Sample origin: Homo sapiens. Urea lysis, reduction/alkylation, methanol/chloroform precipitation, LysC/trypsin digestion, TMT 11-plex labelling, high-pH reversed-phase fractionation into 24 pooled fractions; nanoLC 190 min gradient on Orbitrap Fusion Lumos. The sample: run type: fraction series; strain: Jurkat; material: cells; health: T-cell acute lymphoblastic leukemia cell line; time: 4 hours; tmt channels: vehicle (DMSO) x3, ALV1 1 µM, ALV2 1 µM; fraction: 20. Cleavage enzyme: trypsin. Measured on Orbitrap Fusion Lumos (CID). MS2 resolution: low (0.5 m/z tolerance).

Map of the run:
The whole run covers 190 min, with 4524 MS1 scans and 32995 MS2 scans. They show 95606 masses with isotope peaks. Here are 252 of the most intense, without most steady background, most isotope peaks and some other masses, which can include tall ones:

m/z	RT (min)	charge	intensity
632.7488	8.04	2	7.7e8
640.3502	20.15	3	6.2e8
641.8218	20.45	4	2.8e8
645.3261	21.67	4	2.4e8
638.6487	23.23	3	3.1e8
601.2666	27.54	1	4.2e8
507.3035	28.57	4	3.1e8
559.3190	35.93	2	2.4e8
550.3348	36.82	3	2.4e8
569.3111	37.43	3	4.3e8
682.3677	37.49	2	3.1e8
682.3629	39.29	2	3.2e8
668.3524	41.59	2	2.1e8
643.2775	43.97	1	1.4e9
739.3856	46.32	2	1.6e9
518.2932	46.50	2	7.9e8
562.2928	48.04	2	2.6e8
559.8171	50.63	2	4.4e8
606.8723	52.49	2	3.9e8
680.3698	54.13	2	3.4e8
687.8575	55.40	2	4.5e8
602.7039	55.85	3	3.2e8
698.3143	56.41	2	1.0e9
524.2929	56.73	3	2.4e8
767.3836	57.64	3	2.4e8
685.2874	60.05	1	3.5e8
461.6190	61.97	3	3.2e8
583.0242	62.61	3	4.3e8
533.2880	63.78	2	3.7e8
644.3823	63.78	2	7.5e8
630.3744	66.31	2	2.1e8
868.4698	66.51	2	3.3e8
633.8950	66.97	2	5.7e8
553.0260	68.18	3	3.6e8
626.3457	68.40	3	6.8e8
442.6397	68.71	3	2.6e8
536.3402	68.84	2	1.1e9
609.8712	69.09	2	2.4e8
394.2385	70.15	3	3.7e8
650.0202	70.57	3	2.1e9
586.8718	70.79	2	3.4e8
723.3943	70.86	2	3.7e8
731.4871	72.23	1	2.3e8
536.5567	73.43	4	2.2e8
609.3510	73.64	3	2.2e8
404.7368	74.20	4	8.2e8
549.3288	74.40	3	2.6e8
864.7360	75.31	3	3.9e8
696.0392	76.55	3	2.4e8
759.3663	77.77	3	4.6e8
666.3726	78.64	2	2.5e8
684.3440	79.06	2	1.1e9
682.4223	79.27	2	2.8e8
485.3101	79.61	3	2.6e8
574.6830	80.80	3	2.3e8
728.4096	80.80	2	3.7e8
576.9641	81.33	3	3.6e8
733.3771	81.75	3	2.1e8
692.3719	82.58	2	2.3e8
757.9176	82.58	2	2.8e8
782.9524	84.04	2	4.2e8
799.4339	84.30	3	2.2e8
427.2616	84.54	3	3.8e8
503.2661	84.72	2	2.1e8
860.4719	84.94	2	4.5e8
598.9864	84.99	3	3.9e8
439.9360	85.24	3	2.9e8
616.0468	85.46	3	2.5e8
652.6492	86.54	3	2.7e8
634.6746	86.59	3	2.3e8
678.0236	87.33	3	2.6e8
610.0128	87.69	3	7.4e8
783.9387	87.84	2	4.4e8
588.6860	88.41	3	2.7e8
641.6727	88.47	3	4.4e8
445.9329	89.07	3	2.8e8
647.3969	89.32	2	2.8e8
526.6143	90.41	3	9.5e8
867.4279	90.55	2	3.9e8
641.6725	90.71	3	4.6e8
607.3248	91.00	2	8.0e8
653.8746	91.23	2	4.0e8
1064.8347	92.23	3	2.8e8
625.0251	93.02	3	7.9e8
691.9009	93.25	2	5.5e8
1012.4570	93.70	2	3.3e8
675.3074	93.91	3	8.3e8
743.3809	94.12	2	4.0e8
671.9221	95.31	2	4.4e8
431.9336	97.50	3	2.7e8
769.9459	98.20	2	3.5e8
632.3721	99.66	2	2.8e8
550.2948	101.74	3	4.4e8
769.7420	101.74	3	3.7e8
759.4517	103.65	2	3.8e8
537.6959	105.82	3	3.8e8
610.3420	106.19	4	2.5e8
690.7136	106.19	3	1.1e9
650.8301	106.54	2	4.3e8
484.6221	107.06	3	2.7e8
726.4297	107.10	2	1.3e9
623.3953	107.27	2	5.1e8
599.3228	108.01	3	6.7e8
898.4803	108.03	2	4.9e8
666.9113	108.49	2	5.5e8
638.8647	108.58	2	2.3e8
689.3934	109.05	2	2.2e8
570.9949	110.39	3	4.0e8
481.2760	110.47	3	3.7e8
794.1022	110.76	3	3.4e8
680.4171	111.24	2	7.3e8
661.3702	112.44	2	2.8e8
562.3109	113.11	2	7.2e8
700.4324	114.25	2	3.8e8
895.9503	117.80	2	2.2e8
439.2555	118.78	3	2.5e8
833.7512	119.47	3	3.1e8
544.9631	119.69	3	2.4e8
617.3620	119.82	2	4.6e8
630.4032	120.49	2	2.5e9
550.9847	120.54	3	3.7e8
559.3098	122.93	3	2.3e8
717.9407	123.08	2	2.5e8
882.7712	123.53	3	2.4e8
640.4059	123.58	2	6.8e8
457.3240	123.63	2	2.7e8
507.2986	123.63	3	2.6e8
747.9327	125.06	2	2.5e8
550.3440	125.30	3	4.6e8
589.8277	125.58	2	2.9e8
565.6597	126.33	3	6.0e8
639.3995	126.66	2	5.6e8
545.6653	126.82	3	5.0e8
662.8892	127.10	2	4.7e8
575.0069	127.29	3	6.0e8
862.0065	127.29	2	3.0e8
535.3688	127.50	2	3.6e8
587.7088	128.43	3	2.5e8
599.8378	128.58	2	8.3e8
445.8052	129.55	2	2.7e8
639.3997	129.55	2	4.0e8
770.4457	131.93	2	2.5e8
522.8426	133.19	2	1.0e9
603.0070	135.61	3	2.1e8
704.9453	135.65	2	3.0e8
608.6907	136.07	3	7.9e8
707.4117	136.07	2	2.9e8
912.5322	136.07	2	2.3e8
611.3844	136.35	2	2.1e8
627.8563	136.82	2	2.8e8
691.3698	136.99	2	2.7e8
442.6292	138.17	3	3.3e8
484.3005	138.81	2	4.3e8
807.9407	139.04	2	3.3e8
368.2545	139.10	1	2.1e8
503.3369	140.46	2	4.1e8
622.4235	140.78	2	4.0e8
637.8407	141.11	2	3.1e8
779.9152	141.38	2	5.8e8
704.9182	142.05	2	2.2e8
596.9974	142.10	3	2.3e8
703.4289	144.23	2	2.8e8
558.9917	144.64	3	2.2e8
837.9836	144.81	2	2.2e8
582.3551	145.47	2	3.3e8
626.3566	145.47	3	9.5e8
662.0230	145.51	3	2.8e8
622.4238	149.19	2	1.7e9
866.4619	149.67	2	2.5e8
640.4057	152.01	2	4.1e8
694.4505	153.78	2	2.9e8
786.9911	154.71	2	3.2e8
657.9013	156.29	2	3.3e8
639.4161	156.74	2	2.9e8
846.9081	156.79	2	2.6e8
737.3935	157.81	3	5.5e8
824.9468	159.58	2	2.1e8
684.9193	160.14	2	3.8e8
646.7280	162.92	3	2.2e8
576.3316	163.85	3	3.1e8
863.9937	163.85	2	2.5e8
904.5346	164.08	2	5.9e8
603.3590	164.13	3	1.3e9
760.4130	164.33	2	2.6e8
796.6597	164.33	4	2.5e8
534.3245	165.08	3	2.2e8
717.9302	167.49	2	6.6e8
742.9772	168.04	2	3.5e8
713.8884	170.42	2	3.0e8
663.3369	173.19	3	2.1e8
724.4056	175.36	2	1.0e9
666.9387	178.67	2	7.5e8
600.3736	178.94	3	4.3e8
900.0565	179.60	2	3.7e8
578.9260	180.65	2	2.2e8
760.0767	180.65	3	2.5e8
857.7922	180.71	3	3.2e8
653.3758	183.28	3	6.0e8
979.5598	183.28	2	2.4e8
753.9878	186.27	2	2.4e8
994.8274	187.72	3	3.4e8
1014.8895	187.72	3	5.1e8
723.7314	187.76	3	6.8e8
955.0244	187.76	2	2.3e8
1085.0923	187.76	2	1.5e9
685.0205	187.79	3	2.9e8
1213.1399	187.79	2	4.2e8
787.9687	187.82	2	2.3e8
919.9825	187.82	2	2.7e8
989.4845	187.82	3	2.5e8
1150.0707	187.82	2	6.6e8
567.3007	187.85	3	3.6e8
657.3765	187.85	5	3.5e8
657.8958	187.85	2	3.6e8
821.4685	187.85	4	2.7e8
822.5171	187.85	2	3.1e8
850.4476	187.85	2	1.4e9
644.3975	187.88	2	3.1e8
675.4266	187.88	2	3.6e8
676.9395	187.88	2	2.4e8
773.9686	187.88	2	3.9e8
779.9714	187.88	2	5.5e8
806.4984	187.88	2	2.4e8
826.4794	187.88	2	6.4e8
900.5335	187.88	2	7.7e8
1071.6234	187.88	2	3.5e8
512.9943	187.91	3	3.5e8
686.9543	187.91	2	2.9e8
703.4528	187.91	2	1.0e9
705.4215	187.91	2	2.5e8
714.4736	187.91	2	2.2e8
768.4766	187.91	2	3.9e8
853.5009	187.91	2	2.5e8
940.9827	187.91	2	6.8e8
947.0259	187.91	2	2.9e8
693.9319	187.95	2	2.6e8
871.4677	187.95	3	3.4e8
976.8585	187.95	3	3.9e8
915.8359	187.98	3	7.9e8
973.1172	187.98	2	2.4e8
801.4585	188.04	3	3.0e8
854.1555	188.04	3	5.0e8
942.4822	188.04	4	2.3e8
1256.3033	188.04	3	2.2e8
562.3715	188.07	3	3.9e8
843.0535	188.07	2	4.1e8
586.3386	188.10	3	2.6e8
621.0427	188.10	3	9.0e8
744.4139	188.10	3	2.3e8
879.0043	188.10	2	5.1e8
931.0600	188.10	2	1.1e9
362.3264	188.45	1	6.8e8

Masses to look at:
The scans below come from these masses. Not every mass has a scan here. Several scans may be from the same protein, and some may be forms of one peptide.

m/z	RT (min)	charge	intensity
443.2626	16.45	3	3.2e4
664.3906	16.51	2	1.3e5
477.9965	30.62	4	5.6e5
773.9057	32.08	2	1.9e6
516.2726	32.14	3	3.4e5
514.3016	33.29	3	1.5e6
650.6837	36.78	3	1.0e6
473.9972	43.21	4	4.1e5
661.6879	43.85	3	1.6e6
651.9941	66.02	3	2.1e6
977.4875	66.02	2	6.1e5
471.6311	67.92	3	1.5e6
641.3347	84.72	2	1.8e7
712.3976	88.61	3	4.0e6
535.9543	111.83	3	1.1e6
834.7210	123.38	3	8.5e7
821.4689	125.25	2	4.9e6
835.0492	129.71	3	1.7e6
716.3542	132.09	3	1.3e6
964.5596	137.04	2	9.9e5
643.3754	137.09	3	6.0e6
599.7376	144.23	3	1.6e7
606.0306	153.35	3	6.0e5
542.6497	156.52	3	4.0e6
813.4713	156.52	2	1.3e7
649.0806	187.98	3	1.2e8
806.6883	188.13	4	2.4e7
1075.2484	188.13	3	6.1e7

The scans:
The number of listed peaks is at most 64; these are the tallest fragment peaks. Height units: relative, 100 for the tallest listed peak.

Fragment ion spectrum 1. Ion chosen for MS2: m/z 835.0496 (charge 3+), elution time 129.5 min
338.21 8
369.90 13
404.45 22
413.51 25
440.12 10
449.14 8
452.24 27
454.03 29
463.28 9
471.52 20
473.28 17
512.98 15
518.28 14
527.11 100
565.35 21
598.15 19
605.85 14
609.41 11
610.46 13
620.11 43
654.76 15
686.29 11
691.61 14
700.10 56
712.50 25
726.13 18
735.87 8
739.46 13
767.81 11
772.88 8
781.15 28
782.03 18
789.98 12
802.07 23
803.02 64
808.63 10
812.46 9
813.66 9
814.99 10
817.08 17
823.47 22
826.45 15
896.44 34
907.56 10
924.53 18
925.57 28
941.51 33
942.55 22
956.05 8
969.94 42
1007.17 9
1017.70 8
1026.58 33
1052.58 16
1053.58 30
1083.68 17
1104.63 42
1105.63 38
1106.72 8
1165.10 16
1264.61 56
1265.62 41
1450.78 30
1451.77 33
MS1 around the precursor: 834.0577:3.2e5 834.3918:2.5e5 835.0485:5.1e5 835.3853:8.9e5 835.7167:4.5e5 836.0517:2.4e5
Putative peptide: (tmt)-Q(deam)NHESVQWC(cam)YDNFINYR
Confidence: 55%
Other possibilities: (tmt)-QN(deam)HESVQWC(cam)YDNFINYR (prob. 45%)
The site of the modification is ambiguous.
Marked peaks, taking the likeliest candidate: 338.21 is y2, 452.24 is y3, 463.28 is b6++, 471.52 is y7++, 473.28 is b2, 565.35 is y4, 610.46 is b3, 620.11 is b8++, 691.61 is b9-H2O++, 700.10 is b9++, 712.50 is y5, 726.13 is y10++, 739.46 is b4, 772.88 is b10-H2O++, 789.98 is y11++, 826.45 is y6 or b5, 896.44 is b12++, 907.56 is b6-H2O, 924.53 is y7-NH3, 925.57 is b6, 941.51 is y7, 942.55 is y7 M+1, 969.94 is b13++, 1007.17 is y15-H2O++, 1017.70 is b14-H2O++, 1026.58 is b14++, 1053.58 is b7, 1083.68 is b15++, 1104.63 is y8, 1165.10 is b16++, 1264.61 is y9, 1265.62 is y9 M+1, 1450.78 is y10, 1451.77 is y10 M+1

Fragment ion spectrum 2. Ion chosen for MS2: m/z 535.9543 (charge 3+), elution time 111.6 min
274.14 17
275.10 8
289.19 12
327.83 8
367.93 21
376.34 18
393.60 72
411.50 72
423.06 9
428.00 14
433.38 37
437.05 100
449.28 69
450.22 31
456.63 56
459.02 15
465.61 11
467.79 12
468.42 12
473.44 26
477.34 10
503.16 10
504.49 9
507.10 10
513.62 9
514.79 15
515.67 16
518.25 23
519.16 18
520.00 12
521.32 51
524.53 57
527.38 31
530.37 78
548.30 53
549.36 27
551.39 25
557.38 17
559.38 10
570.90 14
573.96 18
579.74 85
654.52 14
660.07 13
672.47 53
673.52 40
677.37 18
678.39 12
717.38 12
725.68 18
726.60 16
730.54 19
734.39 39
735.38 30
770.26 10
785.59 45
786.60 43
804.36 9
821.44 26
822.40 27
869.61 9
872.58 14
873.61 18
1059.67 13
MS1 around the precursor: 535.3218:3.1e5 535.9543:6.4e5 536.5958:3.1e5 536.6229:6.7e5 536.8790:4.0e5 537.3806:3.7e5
Putative peptide: (tmt)-ELSLLSGEVC(cam)NR
Confidence: 99%
Marked peaks: 289.19 is y2, 367.93 is y6++, 411.50 is y7++, 428.00 is b6-H2O++, 437.05 is b6++, 449.28 is y3, 456.63 is b7-H2O++, 465.61 is b7++, 467.79 is y8++, 524.53 is y9++, 548.30 is y4, 559.38 is b3, 579.74 is b9++, 672.47 is b4, 677.37 is y5, 717.38 is y6-NH3, 734.39 is y6, 785.59 is b5, 804.36 is y7-NH3, 821.44 is y7, 872.58 is b6

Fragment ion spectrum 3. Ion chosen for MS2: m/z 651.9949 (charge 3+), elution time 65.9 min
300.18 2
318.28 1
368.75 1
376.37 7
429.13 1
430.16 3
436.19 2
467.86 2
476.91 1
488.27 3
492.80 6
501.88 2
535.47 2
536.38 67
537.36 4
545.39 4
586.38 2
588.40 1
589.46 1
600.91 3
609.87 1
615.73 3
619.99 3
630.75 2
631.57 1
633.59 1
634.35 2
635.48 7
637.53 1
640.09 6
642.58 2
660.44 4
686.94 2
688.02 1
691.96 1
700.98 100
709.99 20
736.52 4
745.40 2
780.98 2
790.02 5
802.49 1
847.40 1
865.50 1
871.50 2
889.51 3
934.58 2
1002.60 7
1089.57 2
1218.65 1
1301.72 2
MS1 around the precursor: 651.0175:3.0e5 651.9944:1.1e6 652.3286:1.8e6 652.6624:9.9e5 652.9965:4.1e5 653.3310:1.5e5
Putative peptide: (tmt)-EEPC(cam)GSLSETVC(cam)K(tmt)
Confidence: 99%
Marked peaks: 376.37 is y1, 488.27 is b2, 492.80 is b7-H2O++, 501.88 is b7++, 536.38 is y2, 537.36 is y2 M+1, 545.39 is b8++, 600.91 is b9-H2O++, 635.48 is y3, 660.44 is b10++, 700.98 is b11-H2O++, 709.99 is b11++, 736.52 is y4, 889.51 is b6, 1002.60 is b7, 1089.57 is b8, 1218.65 is b9

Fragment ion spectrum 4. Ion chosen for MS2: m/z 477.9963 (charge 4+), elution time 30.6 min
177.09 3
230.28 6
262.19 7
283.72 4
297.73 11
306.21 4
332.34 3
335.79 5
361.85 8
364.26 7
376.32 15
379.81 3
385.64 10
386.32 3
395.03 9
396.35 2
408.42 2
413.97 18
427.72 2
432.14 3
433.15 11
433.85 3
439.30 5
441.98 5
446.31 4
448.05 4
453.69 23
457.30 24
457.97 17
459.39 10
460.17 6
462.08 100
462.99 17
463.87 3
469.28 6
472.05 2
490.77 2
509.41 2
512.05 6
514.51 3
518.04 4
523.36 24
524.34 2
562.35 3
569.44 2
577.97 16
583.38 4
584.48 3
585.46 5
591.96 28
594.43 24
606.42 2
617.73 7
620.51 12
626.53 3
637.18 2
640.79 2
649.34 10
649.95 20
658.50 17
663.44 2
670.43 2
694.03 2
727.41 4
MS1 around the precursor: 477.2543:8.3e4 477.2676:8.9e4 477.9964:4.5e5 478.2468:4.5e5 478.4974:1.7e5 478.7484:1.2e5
Putative peptide: (tmt)-GVAHQC(cam)YHGFM(ox)K(tmt)
Confidence: 99%
Marked peaks: 297.73 is b4++, 361.85 is b5++, 376.32 is y1, 386.32 is b2, 395.03 is b8+++, 457.30 is b3, 523.36 is y2, 524.34 is y2 M+1, 591.96 is b8++, 594.43 is b4 or y7++, 620.51 is b9++, 658.50 is y8++, 670.43 is y3, 727.41 is y4

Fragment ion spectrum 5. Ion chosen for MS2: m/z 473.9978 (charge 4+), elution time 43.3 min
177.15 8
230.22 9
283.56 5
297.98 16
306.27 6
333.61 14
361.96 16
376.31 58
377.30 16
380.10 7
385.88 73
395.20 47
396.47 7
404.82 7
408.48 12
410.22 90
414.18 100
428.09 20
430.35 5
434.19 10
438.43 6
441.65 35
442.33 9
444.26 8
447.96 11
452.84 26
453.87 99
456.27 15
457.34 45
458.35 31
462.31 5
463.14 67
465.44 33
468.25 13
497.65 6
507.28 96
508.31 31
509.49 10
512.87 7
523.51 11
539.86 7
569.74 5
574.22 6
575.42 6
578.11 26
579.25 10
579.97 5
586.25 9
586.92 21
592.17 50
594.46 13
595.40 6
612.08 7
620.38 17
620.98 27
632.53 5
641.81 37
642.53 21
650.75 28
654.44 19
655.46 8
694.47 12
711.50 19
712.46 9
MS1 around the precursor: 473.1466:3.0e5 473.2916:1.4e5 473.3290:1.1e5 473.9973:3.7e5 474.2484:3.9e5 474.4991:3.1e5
Relative to scan 4, this peptide measures about 15.99 Da lighter. The peaks in common include that scan's b3, b4++, b5++, b8++, b8+++, b9++ and y1. Moved by the same mass: that scan's y2 to 507.28, y3 to 654.44, y4 to 711.50.
Putative peptide: (tmt)-GVAHQC(cam)YHGFMK(tmt)
Confidence: 99%
Marked peaks: 297.98 is b4++, 361.96 is b5++, 376.31 is y1, 377.30 is y1 M+1, 395.20 is b8+++, 414.18 is b9+++, 441.65 is b6++, 457.34 is b3, 463.14 is b10+++, 507.28 is y2, 508.31 is y2 M+1, 523.51 is b7++, 586.25 is y7++, 592.17 is b8++, 594.46 is b4, 595.40 is b4 M+1, 620.38 is b9++, 654.44 is y3, 655.46 is y3 M+1, 711.50 is y4, 712.46 is y4 M+1

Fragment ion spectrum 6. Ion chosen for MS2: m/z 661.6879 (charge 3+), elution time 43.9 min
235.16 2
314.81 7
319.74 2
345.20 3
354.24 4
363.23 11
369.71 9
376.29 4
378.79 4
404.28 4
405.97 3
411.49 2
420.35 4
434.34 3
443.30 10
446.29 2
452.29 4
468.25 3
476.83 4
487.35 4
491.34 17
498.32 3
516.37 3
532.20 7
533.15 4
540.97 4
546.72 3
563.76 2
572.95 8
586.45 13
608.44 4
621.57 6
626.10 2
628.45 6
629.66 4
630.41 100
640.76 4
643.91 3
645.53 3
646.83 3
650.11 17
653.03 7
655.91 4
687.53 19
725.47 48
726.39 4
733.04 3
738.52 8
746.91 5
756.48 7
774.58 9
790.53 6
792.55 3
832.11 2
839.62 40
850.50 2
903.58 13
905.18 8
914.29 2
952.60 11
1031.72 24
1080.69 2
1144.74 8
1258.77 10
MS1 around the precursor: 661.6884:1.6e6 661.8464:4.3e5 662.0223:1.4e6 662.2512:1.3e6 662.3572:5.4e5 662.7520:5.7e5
Putative peptide: (tmt)-GLSVTSEQINPHSTGAR
Confidence: 99%
Marked peaks: 314.81 is y6++, 363.23 is y7++, 404.28 is y4, 420.35 is y8++, 476.83 is y9++, 487.35 is b3, 491.34 is y5, 516.37 is b8++, 540.97 is y10++, 572.95 is b9++, 586.45 is b4, 628.45 is y6, 687.53 is b5, 725.47 is y7, 726.39 is y7 M+1, 746.91 is b12++, 774.58 is b6, 790.53 is b13++, 792.55 is y15++, 839.62 is y8, 903.58 is b7, 905.18 is b16++, 952.60 is y9, 1031.72 is b8, 1080.69 is y10, 1144.74 is b9, 1258.77 is b10

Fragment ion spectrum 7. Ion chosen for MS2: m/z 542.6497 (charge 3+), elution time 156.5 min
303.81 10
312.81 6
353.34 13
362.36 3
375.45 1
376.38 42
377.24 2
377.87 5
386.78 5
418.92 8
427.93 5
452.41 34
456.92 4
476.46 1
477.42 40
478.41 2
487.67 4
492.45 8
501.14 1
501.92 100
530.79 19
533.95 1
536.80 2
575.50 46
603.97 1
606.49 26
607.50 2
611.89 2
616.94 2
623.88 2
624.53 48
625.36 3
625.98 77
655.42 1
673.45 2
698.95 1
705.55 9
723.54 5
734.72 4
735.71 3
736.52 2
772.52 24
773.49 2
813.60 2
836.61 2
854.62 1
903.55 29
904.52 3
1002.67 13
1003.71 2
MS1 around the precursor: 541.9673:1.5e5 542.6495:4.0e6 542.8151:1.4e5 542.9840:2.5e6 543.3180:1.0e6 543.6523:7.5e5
Putative peptide: (tmt)-LNESVMVFTK(tmt)
Confidence: 99%
Marked peaks: 312.81 is y3++, 362.36 is y4++, 376.38 is y1, 377.24 is y1 M+1, 377.87 is b5-H2O++, 386.78 is b5++, 418.92 is y5-H2O++, 427.93 is y5++, 452.41 is b6++, 477.42 is y2, 478.41 is y2 M+1, 501.92 is b7++, 575.50 is b8++, 606.49 is y3-H2O, 607.50 is y3-H2O M+1, 624.53 is y3, 625.36 is y3 M+1, 625.98 is b9++, 673.45 is b4, 705.55 is y4-H2O, 723.54 is y4, 772.52 is b5, 773.49 is b5 M+1, 836.61 is y5-H2O, 854.62 is y5, 903.55 is b6, 904.52 is b6 M+1, 1002.67 is b7, 1003.71 is b7 M+1

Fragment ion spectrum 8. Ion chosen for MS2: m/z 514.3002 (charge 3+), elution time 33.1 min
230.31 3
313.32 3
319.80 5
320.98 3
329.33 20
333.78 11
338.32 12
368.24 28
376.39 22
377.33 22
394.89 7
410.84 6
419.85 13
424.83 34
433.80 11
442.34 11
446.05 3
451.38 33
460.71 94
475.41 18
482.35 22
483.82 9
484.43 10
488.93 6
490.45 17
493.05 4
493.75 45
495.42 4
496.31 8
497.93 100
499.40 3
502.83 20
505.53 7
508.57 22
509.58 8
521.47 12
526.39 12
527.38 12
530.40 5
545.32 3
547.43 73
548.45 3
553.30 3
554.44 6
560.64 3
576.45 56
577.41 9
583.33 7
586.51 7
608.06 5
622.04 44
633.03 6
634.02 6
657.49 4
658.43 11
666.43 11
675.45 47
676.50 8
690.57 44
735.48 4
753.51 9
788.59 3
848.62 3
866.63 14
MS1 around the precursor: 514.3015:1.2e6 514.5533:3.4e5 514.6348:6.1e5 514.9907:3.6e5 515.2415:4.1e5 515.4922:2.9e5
Putative peptide: (tmt)-EHGLSIQGNK(tmt)
Confidence: 99%
Marked peaks: 333.78 is b4++, 338.32 is y4++, 376.39 is y1, 394.89 is y5++, 424.83 is b6-H2O++, 433.80 is b6++, 490.45 is y2, 496.31 is b2, 497.93 is b7++, 508.57 is parent-H2O+++, 526.39 is b8++, 530.40 is y3-NH3, 547.43 is y3, 548.45 is y3 M+1, 553.30 is b3, 657.49 is y4-H2O, 658.43 is y4-NH3, 666.43 is b4, 675.45 is y4, 676.50 is y4 M+1, 735.48 is b5-H2O, 753.51 is b5, 788.59 is y5, 848.62 is b6-H2O, 866.63 is b6

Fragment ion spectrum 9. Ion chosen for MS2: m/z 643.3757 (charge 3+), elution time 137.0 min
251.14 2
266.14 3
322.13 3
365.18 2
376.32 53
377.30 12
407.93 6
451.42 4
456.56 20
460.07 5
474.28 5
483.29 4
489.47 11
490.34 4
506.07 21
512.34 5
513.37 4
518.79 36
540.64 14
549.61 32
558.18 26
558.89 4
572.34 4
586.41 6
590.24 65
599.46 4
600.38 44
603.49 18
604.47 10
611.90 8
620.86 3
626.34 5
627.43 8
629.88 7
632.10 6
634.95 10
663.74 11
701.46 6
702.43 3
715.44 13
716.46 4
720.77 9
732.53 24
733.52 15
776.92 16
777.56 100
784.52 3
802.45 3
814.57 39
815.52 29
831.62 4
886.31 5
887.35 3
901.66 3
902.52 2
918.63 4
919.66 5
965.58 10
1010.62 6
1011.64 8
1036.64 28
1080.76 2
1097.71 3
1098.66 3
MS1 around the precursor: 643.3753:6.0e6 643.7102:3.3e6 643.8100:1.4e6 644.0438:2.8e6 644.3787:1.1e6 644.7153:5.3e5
Putative peptide: (tmt)-ASSPELPVSVENIK(tmt)
Confidence: 99%
Marked peaks: 376.32 is y1, 377.30 is y1 M+1, 456.56 is b7++, 489.47 is y2, 490.34 is y2 M+1, 506.07 is b8++, 540.64 is b9-H2O++, 549.61 is b9++, 558.18 is y8++, 572.34 is b4, 586.41 is y3-NH3, 590.24 is b10-H2O++, 603.49 is y3, 663.74 is b11++, 701.46 is b5, 702.43 is b5 M+1, 715.44 is y4-NH3, 716.46 is y4-NH3 M+1, 720.77 is b12++, 732.53 is y4, 776.92 is b13++, 814.57 is b6 or y13++, 831.62 is y5, 901.66 is y6-NH3, 918.63 is y6, 1010.62 is b8, 1097.71 is b9

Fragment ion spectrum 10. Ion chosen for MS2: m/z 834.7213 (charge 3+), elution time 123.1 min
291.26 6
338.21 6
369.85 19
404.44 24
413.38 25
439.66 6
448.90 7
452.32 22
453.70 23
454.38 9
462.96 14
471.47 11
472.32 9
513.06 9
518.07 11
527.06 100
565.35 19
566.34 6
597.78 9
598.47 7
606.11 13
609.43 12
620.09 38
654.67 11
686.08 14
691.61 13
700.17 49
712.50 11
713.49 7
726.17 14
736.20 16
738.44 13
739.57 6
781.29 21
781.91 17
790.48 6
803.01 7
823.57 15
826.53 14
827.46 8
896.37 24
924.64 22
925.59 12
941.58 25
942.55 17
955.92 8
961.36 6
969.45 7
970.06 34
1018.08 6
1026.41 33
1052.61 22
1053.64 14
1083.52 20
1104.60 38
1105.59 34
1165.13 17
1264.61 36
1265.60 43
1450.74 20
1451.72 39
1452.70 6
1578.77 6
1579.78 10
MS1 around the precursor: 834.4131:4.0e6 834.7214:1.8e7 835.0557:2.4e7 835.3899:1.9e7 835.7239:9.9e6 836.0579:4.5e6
Putative peptide: (tmt)-QNHESVQWC(cam)YDNFINYR
Confidence: 99%
Marked peaks: 338.21 is y2, 369.85 is b4++, 413.38 is b5++, 452.32 is y3, 454.38 is b2-H2O, 462.96 is b6++, 471.47 is y7++, 527.06 is b7++, 565.35 is y4, 566.34 is y4 M+1, 609.43 is b3, 620.09 is b8++, 700.17 is b9++, 712.50 is y5, 726.17 is y10++, 738.44 is b4, 739.57 is b4 M+1, 826.53 is y6, 827.46 is y6 M+1, 896.37 is b12++, 924.64 is b6, 925.59 is b6 M+1, 941.58 is y7, 942.55 is y7 M+1, 969.45 is b13++, 1026.41 is b14++, 1052.61 is b7, 1053.64 is b7 M+1, 1104.60 is y8, 1264.61 is y9, 1450.74 is y10, 1578.77 is y11

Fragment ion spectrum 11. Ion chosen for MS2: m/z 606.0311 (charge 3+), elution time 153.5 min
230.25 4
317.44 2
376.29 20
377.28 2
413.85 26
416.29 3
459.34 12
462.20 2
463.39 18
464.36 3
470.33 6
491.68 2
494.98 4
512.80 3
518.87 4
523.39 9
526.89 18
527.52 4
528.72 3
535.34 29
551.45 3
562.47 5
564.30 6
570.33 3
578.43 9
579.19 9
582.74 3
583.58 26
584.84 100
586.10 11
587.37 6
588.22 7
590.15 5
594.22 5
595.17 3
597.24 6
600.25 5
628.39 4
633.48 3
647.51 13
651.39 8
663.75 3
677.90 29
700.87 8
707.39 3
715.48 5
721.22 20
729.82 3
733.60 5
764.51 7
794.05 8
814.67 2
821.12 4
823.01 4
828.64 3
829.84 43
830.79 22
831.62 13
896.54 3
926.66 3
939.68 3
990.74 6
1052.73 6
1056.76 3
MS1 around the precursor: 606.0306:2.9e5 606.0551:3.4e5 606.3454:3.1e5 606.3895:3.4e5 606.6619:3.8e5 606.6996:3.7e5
Putative peptide: (tmt)-RPVEDLILQM(ox)K(tmt)
Confidence: 99%
Marked peaks: 376.29 is y1, 377.28 is y1 M+1, 413.85 is b5++, 470.33 is b6++, 523.39 is y2, 526.89 is b7++, 583.58 is b8++, 647.51 is b9++, 651.39 is y3, 721.22 is b10++, 764.51 is y4, 939.68 is b6, 990.74 is y6, 1052.73 is b7

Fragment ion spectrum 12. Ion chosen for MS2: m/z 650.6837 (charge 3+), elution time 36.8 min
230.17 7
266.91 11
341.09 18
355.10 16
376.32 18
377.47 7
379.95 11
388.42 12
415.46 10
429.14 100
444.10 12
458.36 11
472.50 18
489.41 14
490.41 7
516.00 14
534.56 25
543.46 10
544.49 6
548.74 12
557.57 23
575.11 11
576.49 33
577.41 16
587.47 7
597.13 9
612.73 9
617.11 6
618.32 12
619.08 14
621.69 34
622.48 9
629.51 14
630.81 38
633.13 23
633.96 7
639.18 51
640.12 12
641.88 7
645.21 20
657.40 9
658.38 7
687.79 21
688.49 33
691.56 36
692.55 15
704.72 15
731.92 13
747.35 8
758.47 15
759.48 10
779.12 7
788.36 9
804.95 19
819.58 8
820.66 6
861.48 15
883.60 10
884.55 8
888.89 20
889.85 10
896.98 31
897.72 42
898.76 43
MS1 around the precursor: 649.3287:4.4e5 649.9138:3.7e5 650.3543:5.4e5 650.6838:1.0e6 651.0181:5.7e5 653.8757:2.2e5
Putative peptide: (tmt)-VEYHAGGSTQN(deam)SIK(tmt)
Confidence: 95%
Other possibilities: (tmt)-VEYHAGGSTQ(deam)NSIK(tmt) (prob. 5%)
The site of the modification is ambiguous.
Marked peaks, taking the likeliest candidate: 376.32 is y1, 379.95 is b4++, 415.46 is b5++, 444.10 is b6++ or y11+++, 458.36 is b2, 472.50 is b7++, 489.41 is y2, 516.00 is b8++, 576.49 is y3, 577.41 is y3 M+1, 597.13 is y10++, 630.81 is b10++, 691.56 is y4, 692.55 is y4 M+1, 758.47 is b4, 779.12 is b13-H2O++, 819.58 is y5

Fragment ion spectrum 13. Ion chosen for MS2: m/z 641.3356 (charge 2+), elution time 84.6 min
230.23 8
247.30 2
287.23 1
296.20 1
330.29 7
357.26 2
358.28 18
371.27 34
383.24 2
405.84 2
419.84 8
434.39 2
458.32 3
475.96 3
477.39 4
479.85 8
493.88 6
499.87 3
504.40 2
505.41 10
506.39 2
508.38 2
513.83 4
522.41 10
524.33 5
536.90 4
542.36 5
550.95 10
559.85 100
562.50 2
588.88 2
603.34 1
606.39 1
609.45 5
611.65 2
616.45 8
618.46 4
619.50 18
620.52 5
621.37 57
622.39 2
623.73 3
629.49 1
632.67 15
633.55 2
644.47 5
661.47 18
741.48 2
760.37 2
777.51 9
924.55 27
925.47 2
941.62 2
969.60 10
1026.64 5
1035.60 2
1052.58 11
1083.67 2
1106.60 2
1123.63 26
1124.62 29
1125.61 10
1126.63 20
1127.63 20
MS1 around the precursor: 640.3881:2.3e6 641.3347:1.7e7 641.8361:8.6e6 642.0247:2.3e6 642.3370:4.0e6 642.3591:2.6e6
Putative peptide: (tmt)-QFRPPMGGY
Confidence: 99%
Marked peaks: 296.20 is y3, 330.29 is a1, 358.28 is b1, 477.39 is a2, 493.88 is b6++, 505.41 is b2, 522.41 is b7++, 524.33 is y5, 550.95 is b8++, 621.37 is y6, 622.39 is y6 M+1, 632.67 is parent-H2O++, 644.47 is b3-NH3, 661.47 is b3, 777.51 is y7, 924.55 is y8, 925.47 is y8 M+1, 969.60 is b6-NH3, 1026.64 is b7-NH3

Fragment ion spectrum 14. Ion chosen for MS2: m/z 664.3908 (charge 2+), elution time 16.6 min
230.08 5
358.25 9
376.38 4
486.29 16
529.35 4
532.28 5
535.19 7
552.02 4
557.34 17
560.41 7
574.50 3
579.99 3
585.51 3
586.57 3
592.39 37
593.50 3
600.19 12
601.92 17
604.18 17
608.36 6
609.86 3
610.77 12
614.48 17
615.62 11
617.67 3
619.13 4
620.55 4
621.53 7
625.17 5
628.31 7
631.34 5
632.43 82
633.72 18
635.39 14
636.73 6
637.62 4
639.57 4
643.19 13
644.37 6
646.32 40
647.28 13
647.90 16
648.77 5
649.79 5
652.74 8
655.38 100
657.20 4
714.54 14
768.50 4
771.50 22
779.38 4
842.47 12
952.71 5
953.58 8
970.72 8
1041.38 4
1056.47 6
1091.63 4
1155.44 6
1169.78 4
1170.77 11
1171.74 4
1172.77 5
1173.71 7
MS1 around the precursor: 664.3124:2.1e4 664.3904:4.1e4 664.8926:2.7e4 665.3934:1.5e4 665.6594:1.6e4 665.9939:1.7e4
Putative peptide: (tmt)-QQAGPGPSK(tmt)
Confidence: 99%
Marked peaks: 358.25 is b1, 376.38 is y1, 486.29 is b2, 529.35 is a3, 557.34 is b3, 560.41 is y3, 614.48 is b4, 655.38 is parent-H2O++, 714.54 is y5, 768.50 is b6, 771.50 is y6, 842.47 is y7, 953.58 is y8-NH3, 970.72 is y8

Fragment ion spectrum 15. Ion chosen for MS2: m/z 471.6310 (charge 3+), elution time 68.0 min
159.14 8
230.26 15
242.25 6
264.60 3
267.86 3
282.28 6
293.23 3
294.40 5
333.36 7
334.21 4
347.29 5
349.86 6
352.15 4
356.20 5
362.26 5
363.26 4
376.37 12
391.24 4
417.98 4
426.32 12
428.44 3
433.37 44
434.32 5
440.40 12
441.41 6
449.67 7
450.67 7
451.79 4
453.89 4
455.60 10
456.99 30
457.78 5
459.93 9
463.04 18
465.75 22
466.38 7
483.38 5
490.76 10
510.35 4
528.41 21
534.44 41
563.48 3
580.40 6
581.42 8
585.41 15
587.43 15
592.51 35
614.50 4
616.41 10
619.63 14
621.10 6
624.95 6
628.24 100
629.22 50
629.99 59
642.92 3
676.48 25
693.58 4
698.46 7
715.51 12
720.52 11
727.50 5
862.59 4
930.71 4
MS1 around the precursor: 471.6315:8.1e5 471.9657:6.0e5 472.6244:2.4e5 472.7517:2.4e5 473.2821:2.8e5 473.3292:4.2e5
Putative peptide: no reliable match

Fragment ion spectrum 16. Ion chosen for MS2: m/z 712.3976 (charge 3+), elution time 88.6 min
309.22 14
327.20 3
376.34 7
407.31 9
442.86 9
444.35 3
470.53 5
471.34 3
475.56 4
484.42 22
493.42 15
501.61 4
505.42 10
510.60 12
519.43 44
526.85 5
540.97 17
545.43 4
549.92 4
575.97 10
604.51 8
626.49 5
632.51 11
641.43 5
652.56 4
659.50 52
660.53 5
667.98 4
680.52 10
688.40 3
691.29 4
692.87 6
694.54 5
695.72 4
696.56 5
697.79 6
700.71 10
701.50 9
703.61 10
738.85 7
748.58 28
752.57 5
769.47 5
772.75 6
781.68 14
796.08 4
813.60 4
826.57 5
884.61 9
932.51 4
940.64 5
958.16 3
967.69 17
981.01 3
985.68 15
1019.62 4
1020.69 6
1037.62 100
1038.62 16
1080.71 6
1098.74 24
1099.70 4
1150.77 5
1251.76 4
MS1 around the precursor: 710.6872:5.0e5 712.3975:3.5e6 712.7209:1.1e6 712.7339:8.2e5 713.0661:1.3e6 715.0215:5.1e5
Putative peptide: (tmt)-LTSQPGATLPNGHSGLSLR
Confidence: 99%
Marked peaks: 407.31 is b6++, 442.86 is b7++, 444.35 is b2, 493.42 is b8++ or y15+++, 510.60 is y10-H2O++, 519.43 is y10++, 540.97 is b9-H2O++, 545.43 is y5, 549.92 is b9++, 575.97 is y11++, 626.49 is y12++, 632.51 is y6, 641.43 is b4-H2O, 659.50 is b4, 660.53 is b4 M+1, 769.47 is y7, 796.08 is b14++, 813.60 is b6, 826.57 is y8, 884.61 is b7, 940.64 is y9, 967.69 is b8-H2O, 985.68 is b8, 1019.62 is y10-H2O, 1037.62 is y10, 1038.62 is y10 M+1, 1080.71 is b9-H2O, 1098.74 is b9, 1099.70 is b9 M+1, 1150.77 is y11, 1251.76 is y12

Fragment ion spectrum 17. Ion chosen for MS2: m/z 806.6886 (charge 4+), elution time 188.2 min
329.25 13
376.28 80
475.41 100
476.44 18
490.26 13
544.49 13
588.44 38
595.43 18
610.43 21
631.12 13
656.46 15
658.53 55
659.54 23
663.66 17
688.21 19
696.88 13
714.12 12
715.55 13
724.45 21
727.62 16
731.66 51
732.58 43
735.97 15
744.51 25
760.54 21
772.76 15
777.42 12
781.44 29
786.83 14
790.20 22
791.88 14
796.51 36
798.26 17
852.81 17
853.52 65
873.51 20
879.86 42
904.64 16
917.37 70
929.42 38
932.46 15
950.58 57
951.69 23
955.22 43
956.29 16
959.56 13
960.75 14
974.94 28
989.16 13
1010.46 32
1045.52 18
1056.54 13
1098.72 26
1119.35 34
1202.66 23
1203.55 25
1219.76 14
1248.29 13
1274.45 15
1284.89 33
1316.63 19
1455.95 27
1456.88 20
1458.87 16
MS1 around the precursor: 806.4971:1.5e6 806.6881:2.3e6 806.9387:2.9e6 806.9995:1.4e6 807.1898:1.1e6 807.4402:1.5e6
Putative peptide: (tmt)-AGWSLEDVDIFEINEAFAAVSAAIVK(tmt)
Confidence: 90%
Marked peaks: 376.28 is y1, 475.41 is y2, 476.44 is y2 M+1, 544.49 is b3 or b8++, 588.44 is y3, 658.53 is b10++, 659.54 is y4, 744.51 is b5, 760.54 is y13++, 796.51 is b12++, 873.51 is b6, 955.22 is y16++, 1010.46 is b16++, 1119.35 is b18++, 1202.66 is b9

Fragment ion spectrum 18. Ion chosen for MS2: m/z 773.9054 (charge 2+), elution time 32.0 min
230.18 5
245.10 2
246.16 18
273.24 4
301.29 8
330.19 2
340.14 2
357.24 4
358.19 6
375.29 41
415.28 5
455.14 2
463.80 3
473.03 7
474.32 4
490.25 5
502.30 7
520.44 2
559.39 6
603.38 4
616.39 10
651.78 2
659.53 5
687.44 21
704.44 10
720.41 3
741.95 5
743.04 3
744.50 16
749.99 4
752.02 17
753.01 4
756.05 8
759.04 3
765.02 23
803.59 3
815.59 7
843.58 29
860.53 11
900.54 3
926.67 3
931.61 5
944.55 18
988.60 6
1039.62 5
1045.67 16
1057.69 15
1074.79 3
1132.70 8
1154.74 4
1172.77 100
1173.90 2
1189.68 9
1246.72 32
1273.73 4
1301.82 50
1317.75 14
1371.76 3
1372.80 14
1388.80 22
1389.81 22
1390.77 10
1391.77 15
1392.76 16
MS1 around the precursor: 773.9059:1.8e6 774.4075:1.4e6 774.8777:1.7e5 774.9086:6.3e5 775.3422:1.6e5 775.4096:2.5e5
Putative peptide: (tmt)-AGGSGGAGVTLDEAR
Confidence: 99%
Marked peaks: 246.16 is y2, 273.24 is a1, 301.29 is b1, 357.24 is y3-H2O, 375.29 is y3, 415.28 is b3, 474.32 is a4, 490.25 is y4, 502.30 is b4, 559.39 is b5, 603.38 is y5, 616.39 is b6, 659.53 is a7, 687.44 is b7, 704.44 is y6, 744.50 is b8, 765.02 is parent-H2O++, 803.59 is y7, 815.59 is a9, 843.58 is b9, 860.53 is y8, 926.67 is b10-H2O, 931.61 is y9, 944.55 is b10, 988.60 is y10, 1039.62 is b11-H2O, 1045.67 is y11, 1057.69 is b11, 1132.70 is y12, 1154.74 is b12-H2O, 1172.77 is b12, 1173.90 is b12 M+1, 1189.68 is y13, 1246.72 is y14, 1273.73 is a13, 1301.82 is b13, 1372.80 is b14

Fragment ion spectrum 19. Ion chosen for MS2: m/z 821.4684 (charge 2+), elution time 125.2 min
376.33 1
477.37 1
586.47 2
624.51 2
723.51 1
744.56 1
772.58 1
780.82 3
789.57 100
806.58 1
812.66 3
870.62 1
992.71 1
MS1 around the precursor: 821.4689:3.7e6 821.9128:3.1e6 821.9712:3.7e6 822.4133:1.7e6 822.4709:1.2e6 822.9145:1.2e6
Putative peptide: (tmt)-LNESVM(ox)VFTK(tmt)
Confidence: 90%
Marked peaks: 586.47 is b3, 624.51 is y3, 772.58 is b5, 812.66 is parent-H2O++

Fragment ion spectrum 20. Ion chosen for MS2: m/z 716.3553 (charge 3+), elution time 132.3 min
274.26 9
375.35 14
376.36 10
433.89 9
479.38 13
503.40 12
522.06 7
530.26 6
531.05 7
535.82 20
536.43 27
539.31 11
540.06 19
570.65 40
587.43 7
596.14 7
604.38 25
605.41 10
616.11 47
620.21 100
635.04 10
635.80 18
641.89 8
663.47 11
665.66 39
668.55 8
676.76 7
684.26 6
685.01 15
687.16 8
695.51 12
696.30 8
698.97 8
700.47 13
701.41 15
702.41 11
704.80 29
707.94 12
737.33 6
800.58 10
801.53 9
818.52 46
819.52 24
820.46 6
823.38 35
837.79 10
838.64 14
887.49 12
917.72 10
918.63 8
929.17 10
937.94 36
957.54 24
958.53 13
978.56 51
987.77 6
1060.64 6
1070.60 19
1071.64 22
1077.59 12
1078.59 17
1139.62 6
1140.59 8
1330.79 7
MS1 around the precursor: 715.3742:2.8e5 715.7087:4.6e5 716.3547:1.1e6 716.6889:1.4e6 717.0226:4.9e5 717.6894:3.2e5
Putative peptide: (tmt)-FYQC(cam)EIC(cam)VVDTQTVR
Confidence: 99%
Marked peaks: 274.26 is y2, 375.35 is y3, 503.40 is y4, 530.26 is y9-H2O++, 539.31 is y9++, 596.14 is y10++, 604.38 is y5, 605.41 is y5 M+1, 616.11 is b7++, 665.66 is b8++, 668.55 is b3, 701.41 is y6-H2O, 818.52 is y7, 819.52 is y7 M+1, 823.38 is b11++, 917.72 is y8, 957.54 is b5, 958.53 is b5 M+1, 1060.64 is y9-NH3, 1070.60 is b6, 1077.59 is y9

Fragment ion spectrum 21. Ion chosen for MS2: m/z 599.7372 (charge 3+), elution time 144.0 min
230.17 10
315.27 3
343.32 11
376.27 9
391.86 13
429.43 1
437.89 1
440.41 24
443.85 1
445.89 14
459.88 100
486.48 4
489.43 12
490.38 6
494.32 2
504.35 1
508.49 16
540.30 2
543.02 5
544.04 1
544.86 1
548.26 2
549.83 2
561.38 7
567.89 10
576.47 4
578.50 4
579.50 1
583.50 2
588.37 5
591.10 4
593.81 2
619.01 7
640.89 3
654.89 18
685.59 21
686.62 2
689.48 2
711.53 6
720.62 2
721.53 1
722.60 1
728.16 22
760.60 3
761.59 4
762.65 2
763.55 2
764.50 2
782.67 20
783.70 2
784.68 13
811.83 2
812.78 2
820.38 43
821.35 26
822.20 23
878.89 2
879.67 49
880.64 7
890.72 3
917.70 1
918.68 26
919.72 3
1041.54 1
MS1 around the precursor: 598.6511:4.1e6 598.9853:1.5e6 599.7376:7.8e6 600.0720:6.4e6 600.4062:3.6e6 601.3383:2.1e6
Putative peptide: (tmt)-LFAK(tmt)PPPVIK(tmt)
Confidence: 99%
Marked peaks: 315.27 is a1, 343.32 is b1, 376.27 is y1, 391.86 is y5++, 440.41 is y6++, 459.88 is b4++, 489.43 is y2, 508.49 is b5++, 561.38 is b3, 588.37 is y3, 593.81 is parent-H2O+++, 619.01 is y7++, 654.89 is b8++ or y8++, 685.59 is y4, 686.62 is y4 M+1, 711.53 is b9++, 728.16 is y9++, 782.67 is y5, 783.70 is y5 M+1, 879.67 is y6, 880.64 is y6 M+1, 890.72 is a4, 918.68 is b4, 919.72 is b4 M+1

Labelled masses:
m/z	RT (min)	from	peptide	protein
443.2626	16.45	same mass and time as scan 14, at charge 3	(tmt)-QQAGPGPSK(tmt)	DHX37
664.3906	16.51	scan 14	(tmt)-QQAGPGPSK(tmt)	DHX37
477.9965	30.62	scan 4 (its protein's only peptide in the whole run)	(tmt)-GVAHQC(cam)YHGFM(ox)K(tmt)	FBXO42 (rests on one peptide)
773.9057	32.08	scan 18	(tmt)-AGGSGGAGVTLDEAR	ATAD2B
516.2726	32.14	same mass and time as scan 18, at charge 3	(tmt)-AGGSGGAGVTLDEAR	ATAD2B
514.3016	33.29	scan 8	(tmt)-EHGLSIQGNK(tmt)	RAD18
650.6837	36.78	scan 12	(tmt)-VEYHAGGSTQN(deam)SIK(tmt) (site uncertain)	ADK
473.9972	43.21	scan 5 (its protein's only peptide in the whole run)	(tmt)-GVAHQC(cam)YHGFMK(tmt)	FBXO42 (rests on one peptide)
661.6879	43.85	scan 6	(tmt)-GLSVTSEQINPHSTGAR	ATAD2B
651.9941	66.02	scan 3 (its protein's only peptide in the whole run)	(tmt)-EEPC(cam)GSLSETVC(cam)K(tmt)	MSL1 (rests on one peptide)
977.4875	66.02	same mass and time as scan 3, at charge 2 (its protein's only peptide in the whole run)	(tmt)-EEPC(cam)GSLSETVC(cam)K(tmt)	MSL1 (rests on one peptide)
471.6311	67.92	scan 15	no label	-
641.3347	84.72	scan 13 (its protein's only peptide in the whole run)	(tmt)-QFRPPMGGY	NUDT5 (rests on one peptide)
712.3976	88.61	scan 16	(tmt)-LTSQPGATLPNGHSGLSLR	ATAD2B
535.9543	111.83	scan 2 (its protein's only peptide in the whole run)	(tmt)-ELSLLSGEVC(cam)NR	HASPIN (rests on one peptide)
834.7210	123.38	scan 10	(tmt)-QNHESVQWC(cam)YDNFINYR	DHX15
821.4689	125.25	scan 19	(tmt)-LNESVM(ox)VFTK(tmt)	RAD18
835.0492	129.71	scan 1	(tmt)-Q(deam)NHESVQWC(cam)YDNFINYR (site uncertain)	DHX15
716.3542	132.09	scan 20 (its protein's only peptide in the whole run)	(tmt)-FYQC(cam)EIC(cam)VVDTQTVR	YOD1 (rests on one peptide)
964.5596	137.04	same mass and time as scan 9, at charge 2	(tmt)-ASSPELPVSVENIK(tmt)	L3MBTL2
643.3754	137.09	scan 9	(tmt)-ASSPELPVSVENIK(tmt)	L3MBTL2
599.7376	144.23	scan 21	(tmt)-LFAK(tmt)PPPVIK(tmt)	DHX37
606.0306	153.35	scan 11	(tmt)-RPVEDLILQM(ox)K(tmt)	DHX37
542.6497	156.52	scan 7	(tmt)-LNESVMVFTK(tmt)	RAD18
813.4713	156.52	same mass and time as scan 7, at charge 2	(tmt)-LNESVMVFTK(tmt)	RAD18
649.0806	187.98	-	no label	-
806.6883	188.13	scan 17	(tmt)-AGWSLEDVDIFEINEAFAAVSAAIVK(tmt)	ACAT2
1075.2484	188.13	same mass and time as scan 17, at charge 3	(tmt)-AGWSLEDVDIFEINEAFAAVSAAIVK(tmt)	ACAT2

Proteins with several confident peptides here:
- Scans 6, 16 and 18: 3 peptides of ATPase family AAA domain-containing protein 2B (ATAD2B, Q9ULI0). These scans cover residues 58-72, 124-142 and 1086-1102 of its 1458 residues.
- Scans 7, 8 and 19: 2 peptides of E3 ubiquitin-protein ligase RAD18 (RAD18, Q9NS91). These scans cover residues 262-271 and 319-328 of its 495 residues.
- Scans 11, 14 and 21: 3 peptides of Probable ATP-dependent RNA helicase DHX37 (DHX37, Q8IY37). These scans cover residues 14-22, 422-431 and 703-713 of its 1157 residues.